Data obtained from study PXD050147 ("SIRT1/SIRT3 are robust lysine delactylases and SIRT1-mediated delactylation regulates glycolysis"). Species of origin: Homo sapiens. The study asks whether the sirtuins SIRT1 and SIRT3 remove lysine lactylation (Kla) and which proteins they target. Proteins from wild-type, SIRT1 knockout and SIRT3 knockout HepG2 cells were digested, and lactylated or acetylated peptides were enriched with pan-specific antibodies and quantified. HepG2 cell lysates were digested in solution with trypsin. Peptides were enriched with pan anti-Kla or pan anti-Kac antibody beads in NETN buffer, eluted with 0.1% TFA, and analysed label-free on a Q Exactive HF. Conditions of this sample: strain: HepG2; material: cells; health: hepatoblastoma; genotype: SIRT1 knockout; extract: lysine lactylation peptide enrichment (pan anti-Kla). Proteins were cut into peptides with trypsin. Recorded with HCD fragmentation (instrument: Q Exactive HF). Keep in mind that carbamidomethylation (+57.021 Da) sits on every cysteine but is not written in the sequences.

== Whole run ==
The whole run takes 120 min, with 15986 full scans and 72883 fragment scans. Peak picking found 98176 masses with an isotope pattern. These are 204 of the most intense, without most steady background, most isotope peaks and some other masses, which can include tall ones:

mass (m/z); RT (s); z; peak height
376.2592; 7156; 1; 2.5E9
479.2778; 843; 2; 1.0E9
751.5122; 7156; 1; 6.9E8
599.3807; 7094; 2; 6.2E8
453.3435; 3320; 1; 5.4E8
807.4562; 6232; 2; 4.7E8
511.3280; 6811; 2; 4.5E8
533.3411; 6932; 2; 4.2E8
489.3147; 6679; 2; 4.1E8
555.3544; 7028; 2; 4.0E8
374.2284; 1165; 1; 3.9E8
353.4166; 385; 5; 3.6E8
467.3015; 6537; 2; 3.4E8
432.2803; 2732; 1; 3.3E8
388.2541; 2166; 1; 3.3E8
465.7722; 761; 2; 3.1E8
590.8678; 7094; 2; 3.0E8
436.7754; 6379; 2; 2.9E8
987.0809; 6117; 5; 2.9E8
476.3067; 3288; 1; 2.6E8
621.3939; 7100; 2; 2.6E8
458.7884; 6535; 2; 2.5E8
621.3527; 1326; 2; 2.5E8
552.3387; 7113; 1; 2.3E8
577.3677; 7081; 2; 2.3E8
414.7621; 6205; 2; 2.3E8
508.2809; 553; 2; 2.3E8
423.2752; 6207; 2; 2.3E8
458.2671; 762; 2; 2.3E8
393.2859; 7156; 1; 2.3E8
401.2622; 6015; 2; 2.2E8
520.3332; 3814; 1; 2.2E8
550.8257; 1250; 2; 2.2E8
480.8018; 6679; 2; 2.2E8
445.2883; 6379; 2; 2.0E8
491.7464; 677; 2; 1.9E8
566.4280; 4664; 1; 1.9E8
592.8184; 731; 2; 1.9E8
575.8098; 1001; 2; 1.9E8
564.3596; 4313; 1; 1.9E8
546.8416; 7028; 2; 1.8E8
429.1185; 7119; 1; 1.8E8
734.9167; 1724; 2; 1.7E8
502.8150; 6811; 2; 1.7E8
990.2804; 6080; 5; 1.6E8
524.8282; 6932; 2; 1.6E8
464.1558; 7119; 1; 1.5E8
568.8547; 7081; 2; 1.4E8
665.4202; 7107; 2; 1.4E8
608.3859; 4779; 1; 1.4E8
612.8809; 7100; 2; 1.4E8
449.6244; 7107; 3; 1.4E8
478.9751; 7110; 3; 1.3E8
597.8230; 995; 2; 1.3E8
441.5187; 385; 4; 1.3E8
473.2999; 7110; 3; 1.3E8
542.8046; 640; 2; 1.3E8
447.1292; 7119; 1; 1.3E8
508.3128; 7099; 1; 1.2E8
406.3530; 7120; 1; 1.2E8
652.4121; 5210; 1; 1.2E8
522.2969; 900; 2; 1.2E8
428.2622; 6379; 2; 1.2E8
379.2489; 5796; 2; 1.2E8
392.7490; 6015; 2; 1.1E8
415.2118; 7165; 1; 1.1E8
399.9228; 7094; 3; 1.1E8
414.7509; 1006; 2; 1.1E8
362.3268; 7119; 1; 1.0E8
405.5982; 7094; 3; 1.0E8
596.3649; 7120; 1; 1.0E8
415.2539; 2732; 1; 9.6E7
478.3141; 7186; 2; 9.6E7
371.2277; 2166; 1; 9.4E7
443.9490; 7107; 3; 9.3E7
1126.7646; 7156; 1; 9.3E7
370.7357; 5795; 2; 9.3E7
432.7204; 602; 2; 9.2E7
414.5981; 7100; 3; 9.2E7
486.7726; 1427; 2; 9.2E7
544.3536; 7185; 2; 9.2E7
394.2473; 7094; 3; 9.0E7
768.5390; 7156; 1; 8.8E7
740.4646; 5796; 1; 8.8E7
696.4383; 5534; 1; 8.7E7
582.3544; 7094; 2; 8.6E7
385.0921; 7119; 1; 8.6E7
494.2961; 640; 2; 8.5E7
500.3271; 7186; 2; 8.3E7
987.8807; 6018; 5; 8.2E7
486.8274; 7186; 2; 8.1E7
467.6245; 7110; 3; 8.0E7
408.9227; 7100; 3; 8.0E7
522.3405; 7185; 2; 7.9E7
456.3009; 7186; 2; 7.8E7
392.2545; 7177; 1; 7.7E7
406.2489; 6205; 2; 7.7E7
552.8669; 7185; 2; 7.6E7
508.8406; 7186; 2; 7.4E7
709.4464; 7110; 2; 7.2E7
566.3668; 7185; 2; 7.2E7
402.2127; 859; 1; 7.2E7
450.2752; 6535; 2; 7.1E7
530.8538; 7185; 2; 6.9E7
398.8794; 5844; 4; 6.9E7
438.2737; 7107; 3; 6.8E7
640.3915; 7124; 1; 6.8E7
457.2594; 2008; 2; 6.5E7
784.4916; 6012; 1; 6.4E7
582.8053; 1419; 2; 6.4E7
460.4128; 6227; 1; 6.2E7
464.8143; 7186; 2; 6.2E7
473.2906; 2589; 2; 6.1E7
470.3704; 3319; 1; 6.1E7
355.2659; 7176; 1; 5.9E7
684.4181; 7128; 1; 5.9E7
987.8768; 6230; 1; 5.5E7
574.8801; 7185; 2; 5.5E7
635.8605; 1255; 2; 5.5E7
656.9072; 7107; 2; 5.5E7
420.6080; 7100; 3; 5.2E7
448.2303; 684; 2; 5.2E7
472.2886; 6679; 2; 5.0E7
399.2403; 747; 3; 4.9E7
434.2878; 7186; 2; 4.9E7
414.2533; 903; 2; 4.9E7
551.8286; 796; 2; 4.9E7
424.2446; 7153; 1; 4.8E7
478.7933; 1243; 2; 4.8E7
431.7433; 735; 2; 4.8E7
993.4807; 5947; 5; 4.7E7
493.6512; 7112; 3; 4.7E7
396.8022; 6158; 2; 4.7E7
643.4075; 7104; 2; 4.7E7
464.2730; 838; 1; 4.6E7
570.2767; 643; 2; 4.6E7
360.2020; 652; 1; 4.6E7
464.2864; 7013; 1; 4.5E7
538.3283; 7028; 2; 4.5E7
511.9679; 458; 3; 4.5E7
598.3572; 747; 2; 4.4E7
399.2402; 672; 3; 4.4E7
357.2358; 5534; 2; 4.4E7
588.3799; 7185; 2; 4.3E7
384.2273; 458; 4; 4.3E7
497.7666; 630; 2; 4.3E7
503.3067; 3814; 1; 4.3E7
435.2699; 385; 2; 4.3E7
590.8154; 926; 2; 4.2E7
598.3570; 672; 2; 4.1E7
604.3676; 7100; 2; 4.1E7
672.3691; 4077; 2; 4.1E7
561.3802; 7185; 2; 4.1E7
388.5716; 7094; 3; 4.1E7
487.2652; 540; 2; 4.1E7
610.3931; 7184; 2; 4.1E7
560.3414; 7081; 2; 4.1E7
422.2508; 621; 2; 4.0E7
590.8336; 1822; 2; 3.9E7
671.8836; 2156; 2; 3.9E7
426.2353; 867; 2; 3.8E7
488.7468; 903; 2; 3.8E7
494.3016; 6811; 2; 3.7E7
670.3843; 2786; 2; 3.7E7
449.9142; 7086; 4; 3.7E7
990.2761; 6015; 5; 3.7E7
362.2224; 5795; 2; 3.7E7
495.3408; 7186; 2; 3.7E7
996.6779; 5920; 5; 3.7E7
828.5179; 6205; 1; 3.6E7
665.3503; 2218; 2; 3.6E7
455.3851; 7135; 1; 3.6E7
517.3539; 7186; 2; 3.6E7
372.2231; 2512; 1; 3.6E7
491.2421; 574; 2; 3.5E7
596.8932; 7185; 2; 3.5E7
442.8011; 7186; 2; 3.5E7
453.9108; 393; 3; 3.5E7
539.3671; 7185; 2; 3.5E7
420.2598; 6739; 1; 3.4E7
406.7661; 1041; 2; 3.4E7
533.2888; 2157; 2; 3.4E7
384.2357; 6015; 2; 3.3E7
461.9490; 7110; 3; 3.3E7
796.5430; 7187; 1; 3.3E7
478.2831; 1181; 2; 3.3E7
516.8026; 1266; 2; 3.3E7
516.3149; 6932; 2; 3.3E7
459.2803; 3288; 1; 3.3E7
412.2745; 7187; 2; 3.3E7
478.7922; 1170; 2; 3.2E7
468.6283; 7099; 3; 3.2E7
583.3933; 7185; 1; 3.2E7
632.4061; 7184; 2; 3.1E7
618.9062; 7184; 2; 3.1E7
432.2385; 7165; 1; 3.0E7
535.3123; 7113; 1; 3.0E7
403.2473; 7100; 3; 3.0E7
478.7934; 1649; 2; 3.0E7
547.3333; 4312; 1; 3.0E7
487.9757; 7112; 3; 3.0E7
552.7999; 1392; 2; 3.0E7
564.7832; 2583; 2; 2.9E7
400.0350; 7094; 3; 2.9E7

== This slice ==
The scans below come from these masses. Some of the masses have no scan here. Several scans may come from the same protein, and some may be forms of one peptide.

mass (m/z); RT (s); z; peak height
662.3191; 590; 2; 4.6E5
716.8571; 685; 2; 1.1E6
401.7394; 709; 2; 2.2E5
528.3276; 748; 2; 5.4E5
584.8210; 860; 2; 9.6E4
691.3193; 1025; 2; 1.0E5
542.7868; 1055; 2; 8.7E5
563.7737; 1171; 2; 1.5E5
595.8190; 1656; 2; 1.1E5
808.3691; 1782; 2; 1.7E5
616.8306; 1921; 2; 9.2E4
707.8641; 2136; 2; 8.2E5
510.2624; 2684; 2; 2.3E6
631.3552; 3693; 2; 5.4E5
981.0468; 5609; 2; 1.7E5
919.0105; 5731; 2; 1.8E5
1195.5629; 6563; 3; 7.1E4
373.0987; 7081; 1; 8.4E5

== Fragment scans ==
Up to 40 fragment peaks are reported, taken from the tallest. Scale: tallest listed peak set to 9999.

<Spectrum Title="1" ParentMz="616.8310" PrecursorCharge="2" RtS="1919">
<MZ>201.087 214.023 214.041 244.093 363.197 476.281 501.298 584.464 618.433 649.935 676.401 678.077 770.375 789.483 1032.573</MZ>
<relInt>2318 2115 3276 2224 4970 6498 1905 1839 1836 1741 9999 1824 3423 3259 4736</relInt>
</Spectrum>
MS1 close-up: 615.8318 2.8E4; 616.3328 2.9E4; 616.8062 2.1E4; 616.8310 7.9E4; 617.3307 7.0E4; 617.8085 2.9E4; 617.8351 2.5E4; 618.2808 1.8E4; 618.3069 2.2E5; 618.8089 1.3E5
Candidate: AEDQIK[Lactyl]ISTR (confidence 0.90)
From: Probable helicase senataxin (SETX, Q7Z333)
Ion assignments: {"363.197": "y3", "476.281": "y4", "676.401": "y5", "789.483": "y6", "1032.573": "y8", "201.087": "b2", "244.093": "internal DQ"}

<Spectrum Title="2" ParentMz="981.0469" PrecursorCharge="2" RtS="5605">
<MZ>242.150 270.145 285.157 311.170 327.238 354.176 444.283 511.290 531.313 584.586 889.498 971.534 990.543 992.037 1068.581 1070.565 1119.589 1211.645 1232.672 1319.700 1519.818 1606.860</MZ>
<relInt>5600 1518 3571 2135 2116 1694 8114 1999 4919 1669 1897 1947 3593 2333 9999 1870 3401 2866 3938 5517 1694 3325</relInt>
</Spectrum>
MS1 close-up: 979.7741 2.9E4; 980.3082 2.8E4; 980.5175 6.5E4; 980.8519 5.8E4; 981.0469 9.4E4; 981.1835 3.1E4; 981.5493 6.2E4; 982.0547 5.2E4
Candidate: IAGLSK[Lactyl]SLETSSALSPSLK (confidence 0.90)
From: Probable helicase senataxin (SETX, Q7Z333)
Ion assignments: {"444.283": "y4", "531.313": "y5", "889.498": "y9", "990.543": "y10", "1119.589": "y11", "1232.672": "y12", "1319.700": "y13", "1519.818": "y14", "1606.860": "y15", "242.150": "b3", "971.534": "b9"}

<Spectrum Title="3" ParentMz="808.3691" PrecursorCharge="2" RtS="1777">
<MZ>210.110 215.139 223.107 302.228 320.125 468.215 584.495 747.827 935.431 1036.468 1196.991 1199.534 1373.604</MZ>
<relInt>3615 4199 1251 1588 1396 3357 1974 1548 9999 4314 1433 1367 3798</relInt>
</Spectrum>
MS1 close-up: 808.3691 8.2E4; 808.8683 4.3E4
Candidate: EISSYTPK[Lactyl]DCTSR (confidence 0.40); or none of these (confidence 0.60)
From: Probable helicase senataxin (SETX, Q7Z333), if the peptide is right
Ion assignments: {"935.431": "y7", "468.215": "y7 2+", "1036.468": "y8", "1199.534": "y9", "1373.604": "y11", "215.139": "a2"}

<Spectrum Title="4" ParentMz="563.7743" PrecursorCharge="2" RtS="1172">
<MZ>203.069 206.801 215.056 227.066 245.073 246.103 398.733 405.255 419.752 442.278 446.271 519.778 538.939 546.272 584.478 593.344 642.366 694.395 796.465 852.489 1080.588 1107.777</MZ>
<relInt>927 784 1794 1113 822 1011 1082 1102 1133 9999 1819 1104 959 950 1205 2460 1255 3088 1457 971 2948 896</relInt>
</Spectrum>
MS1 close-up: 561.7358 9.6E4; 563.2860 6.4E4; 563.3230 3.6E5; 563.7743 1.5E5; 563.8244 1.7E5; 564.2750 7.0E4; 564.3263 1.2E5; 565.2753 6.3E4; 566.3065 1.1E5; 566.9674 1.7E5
Candidate: EDSTTFAK[Lactyl]R (confidence 0.90)
From: LIM domain only protein 7 (LMO7, Q8WWI1)
Ion assignments: {"446.271": "y3", "593.344": "y4", "694.395": "y5", "245.073": "b2", "227.066": "b2-H2O"}

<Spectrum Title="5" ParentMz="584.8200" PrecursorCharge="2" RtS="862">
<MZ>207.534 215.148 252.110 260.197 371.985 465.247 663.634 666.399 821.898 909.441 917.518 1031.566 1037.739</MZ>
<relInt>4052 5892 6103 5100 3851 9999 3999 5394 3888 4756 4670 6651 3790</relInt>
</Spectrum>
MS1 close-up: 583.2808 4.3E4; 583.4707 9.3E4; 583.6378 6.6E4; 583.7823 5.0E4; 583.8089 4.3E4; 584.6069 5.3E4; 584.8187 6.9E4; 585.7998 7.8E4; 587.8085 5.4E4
Candidate: HNAK[Lactyl]TVGEIK (confidence 0.35); or none of these (confidence 0.65)
From: Vacuolar protein sorting-associated protein 33A (VPS33A, Q96AX1), if the peptide is right
Ion assignments: {"260.197": "y2", "917.518": "y8", "1031.566": "y9", "252.110": "b2", "909.441": "b8"}

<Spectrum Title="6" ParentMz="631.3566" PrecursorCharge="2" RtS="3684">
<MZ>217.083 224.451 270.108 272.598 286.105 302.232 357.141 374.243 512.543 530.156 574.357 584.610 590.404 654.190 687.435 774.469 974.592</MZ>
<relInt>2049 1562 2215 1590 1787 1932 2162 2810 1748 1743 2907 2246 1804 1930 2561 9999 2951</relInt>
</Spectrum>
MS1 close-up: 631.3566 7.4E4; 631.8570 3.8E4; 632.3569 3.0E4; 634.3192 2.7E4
Candidate: ASESISLK[Lactyl]NLK (confidence 0.75); or none of these (confidence 0.25)
From: LIM domain only protein 7 (LMO7, Q8WWI1), if the peptide is right
Ion assignments: {"374.243": "y3", "574.357": "y4", "687.435": "y5", "774.469": "y6", "974.592": "y8", "270.108": "b3-H2O", "357.141": "b4-H2O", "217.083": "internal SE"}

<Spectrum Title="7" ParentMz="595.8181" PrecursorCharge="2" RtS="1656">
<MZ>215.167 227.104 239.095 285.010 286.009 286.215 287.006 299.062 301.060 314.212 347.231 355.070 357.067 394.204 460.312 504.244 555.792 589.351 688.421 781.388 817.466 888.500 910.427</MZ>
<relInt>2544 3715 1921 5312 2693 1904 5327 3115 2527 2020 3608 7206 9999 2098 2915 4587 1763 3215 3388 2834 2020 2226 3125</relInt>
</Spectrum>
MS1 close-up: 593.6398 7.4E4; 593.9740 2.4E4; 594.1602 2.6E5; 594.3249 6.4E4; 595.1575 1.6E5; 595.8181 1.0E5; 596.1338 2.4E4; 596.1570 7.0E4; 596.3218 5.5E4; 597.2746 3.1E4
Candidate: GSGTAEVELK[Lactyl]K (confidence 0.85); or none of these (confidence 0.15)
From: Pyruvate kinase PKM (PKM, P14618)
Ion assignments: {"347.231": "y2", "460.312": "y3", "589.351": "y4", "688.421": "y5", "817.466": "y6", "888.500": "y7"}

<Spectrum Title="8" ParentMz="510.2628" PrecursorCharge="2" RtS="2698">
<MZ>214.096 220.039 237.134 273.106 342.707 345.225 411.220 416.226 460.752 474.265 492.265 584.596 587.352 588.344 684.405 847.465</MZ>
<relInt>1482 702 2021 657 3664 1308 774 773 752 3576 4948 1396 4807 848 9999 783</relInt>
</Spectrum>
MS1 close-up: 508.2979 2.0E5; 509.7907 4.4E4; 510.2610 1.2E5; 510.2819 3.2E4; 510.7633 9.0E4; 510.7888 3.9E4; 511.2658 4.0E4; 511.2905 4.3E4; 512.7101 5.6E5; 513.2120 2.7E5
Candidate: GDYPLEAVR (confidence 0.99)
From: Pyruvate kinase PKM (PKM, P14618)
Ion assignments: {"345.225": "y3", "474.265": "y4", "587.352": "y5", "684.405": "y6", "342.707": "y6 2+", "847.465": "y7"}

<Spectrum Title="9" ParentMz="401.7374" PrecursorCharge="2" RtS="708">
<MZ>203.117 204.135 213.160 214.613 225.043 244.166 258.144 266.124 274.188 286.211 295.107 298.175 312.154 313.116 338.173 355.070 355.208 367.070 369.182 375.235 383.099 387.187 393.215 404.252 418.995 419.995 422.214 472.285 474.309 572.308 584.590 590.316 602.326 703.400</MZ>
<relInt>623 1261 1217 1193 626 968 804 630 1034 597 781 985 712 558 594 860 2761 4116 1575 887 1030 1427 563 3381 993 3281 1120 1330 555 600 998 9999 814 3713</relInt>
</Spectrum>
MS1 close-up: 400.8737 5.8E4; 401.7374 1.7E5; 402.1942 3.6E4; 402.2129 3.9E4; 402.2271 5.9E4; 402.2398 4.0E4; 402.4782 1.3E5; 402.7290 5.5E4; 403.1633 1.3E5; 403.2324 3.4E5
Candidate: VLGEK[Lactyl]GK (confidence 0.90)
From: Pyruvate kinase PKM (PKM, P14618)
Ion assignments: {"204.135": "y2", "404.252": "y3", "590.316": "y5", "703.400": "y6", "213.160": "b2", "258.144": "y4-H2O 2+", "572.308": "y5-H2O", "387.187": "internal GEK[Lactyl]"}

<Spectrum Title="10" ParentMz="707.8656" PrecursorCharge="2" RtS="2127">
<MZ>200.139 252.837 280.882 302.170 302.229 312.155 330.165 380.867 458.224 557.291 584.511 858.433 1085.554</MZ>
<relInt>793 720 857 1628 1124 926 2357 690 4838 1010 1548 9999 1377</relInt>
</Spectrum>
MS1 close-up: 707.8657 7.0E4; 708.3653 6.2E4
Candidate: K[Lactyl]EQVPSGAELER (confidence 0.40); or none of these (confidence 0.60)
From: LIM domain only protein 7 (LMO7, Q8WWI1), if the peptide is right
Ion assignments: {"858.433": "y8", "1085.554": "y10", "330.165": "b2", "458.224": "b3", "557.291": "b4", "312.155": "b2-H2O", "302.170": "a2"}

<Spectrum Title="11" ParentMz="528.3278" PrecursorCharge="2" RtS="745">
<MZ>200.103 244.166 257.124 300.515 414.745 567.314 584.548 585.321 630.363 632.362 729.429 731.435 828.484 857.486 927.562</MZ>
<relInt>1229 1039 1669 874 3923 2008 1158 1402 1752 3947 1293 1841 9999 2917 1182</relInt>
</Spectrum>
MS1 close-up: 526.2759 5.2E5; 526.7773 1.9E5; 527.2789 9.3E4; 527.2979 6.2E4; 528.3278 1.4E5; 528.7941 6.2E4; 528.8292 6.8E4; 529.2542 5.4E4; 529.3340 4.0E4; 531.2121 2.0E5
Candidate: KVPVSK[Lactyl]TPK (confidence 0.85); or none of these (confidence 0.15)
From: Probable helicase senataxin (SETX, Q7Z333)
Ion assignments: {"244.166": "y2", "632.362": "y5", "731.435": "y6", "828.484": "y7", "414.745": "y7 2+", "585.321": "internal PVSK[Lactyl]T"}

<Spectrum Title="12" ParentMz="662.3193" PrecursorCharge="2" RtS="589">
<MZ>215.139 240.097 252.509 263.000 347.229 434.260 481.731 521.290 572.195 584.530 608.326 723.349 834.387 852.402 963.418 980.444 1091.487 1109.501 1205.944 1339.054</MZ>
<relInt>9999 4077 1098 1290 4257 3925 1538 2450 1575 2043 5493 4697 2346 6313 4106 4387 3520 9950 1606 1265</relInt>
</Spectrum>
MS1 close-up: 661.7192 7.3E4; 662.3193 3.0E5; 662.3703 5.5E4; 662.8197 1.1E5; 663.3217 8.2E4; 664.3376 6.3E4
Candidate: TLEQEDSSSK[Lactyl]K (confidence 0.80); or TLEQEDSSSKK[Lactyl] (confidence 0.10)
From: Probable helicase senataxin (SETX, Q7Z333)
Ion assignments (first sequence): {"347.229": "y2", "434.260": "y3", "521.290": "y4", "608.326": "y5", "723.349": "y6", "852.402": "y7", "980.444": "y8", "1109.501": "y9", "215.139": "b2", "834.387": "y7-H2O", "963.418": "y8-NH3", "481.731": "y8-H2O 2+", "1091.487": "y9-H2O"}

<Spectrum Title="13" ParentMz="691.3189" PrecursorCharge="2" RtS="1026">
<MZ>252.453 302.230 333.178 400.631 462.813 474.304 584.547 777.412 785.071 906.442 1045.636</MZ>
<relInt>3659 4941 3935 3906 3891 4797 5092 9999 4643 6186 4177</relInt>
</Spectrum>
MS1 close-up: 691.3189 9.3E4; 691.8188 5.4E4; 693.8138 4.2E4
Candidate: LSDCESTDVK[Lactyl]R (confidence 0.40); or none of these (confidence 0.60)
From: Probable helicase senataxin (SETX, Q7Z333), if the peptide is right
Ion assignments: {"474.304": "y3", "777.412": "y6", "906.442": "y7"}

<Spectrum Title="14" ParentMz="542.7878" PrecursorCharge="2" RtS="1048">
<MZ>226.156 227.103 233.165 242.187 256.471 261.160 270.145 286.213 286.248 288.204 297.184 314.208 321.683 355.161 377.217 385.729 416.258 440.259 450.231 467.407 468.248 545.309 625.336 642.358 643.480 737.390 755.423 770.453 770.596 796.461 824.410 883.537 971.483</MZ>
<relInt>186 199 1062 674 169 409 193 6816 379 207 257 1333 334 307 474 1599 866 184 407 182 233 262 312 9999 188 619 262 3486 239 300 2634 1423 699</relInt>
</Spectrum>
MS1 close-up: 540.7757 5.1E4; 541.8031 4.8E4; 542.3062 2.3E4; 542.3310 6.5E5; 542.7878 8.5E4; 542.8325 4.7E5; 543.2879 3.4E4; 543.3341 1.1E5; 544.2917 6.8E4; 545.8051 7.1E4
Candidate: IFSSK[Lactyl]STSR (confidence 0.75); or none of these (confidence 0.25)
From: Probable helicase senataxin (SETX, Q7Z333), if the peptide is right
Ion assignments: {"450.231": "y4", "824.410": "y7", "971.483": "y8", "261.160": "b2", "233.165": "a2"}

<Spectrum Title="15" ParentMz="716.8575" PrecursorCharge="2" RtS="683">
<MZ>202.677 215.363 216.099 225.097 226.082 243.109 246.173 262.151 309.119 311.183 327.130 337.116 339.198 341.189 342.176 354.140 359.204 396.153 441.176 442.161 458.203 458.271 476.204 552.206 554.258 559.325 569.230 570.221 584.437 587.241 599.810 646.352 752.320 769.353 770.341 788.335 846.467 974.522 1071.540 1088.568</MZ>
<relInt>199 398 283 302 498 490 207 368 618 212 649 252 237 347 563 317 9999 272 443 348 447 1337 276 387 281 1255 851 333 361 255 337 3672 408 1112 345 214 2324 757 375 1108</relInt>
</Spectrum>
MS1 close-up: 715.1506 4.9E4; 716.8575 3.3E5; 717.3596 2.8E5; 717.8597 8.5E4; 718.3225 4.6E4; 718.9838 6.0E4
Candidate: ESQNQK[Lactyl]STVPSR (confidence 0.75); or none of these (confidence 0.25)
From: LIM domain only protein 7 (LMO7, Q8WWI1), if the peptide is right
Ion assignments: {"262.151": "y2", "359.204": "y3", "458.271": "y4", "559.325": "y5", "646.352": "y6", "846.467": "y7", "974.522": "y8", "1088.568": "y9", "587.241": "b5", "341.189": "y3-H2O", "342.176": "y3-NH3", "1071.540": "y9-NH3", "599.810": "y10-H2O 2+", "327.130": "b3-H2O", "441.176": "b4-H2O", "442.161": "b4-NH3", "569.230": "b5-H2O", "769.353": "b6-H2O", "216.099": "internal SQ", "243.109": "internal QN"}

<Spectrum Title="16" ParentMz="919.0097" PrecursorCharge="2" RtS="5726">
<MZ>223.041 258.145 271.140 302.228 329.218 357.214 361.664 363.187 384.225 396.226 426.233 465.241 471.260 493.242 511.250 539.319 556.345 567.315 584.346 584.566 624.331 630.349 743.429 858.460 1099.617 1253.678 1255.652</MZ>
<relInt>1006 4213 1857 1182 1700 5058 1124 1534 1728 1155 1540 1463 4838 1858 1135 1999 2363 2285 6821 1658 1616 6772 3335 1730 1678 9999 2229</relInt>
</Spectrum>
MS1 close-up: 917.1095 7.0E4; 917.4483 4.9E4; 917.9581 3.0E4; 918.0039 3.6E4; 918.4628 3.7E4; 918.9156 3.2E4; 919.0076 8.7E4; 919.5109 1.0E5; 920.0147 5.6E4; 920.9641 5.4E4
Candidate: K[Lactyl]GVNLPGAAVDLPAVSEK (confidence 0.75); or none of these (confidence 0.25)
From: Pyruvate kinase PKM (PKM, P14618), if the peptide is right
Ion assignments: {"363.187": "y3", "630.349": "y6", "743.429": "y7", "858.460": "y8", "1099.617": "y11", "1253.678": "y13", "258.145": "b2", "357.214": "b3", "471.260": "b4", "584.346": "b5", "567.315": "b5-NH3", "329.218": "a3", "556.345": "a5", "271.140": "internal GVN", "384.225": "internal GVNL", "396.226": "internal PGAAV", "511.250": "internal PGAAVD"}

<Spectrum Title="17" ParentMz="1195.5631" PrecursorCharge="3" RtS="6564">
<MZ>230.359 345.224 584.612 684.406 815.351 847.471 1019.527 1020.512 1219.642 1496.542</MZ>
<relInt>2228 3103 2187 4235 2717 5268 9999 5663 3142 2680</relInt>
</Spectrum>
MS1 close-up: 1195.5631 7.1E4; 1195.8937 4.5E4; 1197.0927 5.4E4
Candidate: AEGSDVANAVLDGADCIM[Oxidation]LSGETAK[Lactyl]GDYPLEAVR at M+2 (confidence 0.40); or none of these (confidence 0.60)
From: Pyruvate kinase PKM (PKM, P14618), if the peptide is right
Ion assignments: {"345.224": "y3", "684.406": "y6", "847.471": "y7", "1019.527": "y9", "1219.642": "y10", "815.351": "b9"}

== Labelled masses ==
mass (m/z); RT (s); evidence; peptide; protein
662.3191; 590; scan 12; TLEQEDSSSK[Lactyl]K (site uncertain); SETX
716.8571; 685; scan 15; ESQNQK[Lactyl]STVPSR (uncertain); LMO7, if the peptide is right
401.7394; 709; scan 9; VLGEK[Lactyl]GK; PKM
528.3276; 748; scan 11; KVPVSK[Lactyl]TPK; SETX
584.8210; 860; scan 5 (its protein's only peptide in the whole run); HNAK[Lactyl]TVGEIK (only a guess); VPS33A, if the peptide is right (rests on one peptide)
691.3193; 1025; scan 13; LSDCESTDVK[Lactyl]R (only a guess); SETX, if the peptide is right
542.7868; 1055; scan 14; IFSSK[Lactyl]STSR (uncertain); SETX, if the peptide is right
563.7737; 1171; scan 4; EDSTTFAK[Lactyl]R; LMO7
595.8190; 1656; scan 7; GSGTAEVELK[Lactyl]K; PKM
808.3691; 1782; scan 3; EISSYTPK[Lactyl]DCTSR (only a guess); SETX, if the peptide is right
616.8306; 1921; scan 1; AEDQIK[Lactyl]ISTR; SETX
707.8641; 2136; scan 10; K[Lactyl]EQVPSGAELER (only a guess); LMO7, if the peptide is right
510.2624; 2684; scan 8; GDYPLEAVR; PKM
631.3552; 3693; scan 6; ASESISLK[Lactyl]NLK (uncertain); LMO7, if the peptide is right
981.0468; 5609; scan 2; IAGLSK[Lactyl]SLETSSALSPSLK; SETX
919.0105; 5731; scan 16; K[Lactyl]GVNLPGAAVDLPAVSEK (uncertain); PKM, if the peptide is right
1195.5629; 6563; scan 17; AEGSDVANAVLDGADCIM[Oxidation]LSGETAK[Lactyl]GDYPLEAVR at M+2 (only a guess); PKM, if the peptide is right
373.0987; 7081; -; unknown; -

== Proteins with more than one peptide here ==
- Scans 1, 2, 11 and 12: 4 peptides of Probable helicase senataxin (SETX, Q7Z333). These scans cover residues 701-710, 1235-1243, 1607-1625 and 2663-2673 of its 2677 residues. Scans 3, 13 and 14 may belong here too.
- Scans 7, 8 and 9: 3 peptides of Pyruvate kinase PKM (PKM, P14618). These scans cover residues 126-136, 257-263 and 368-376 of its 531 residues. Scans 16 and 17 may belong here too.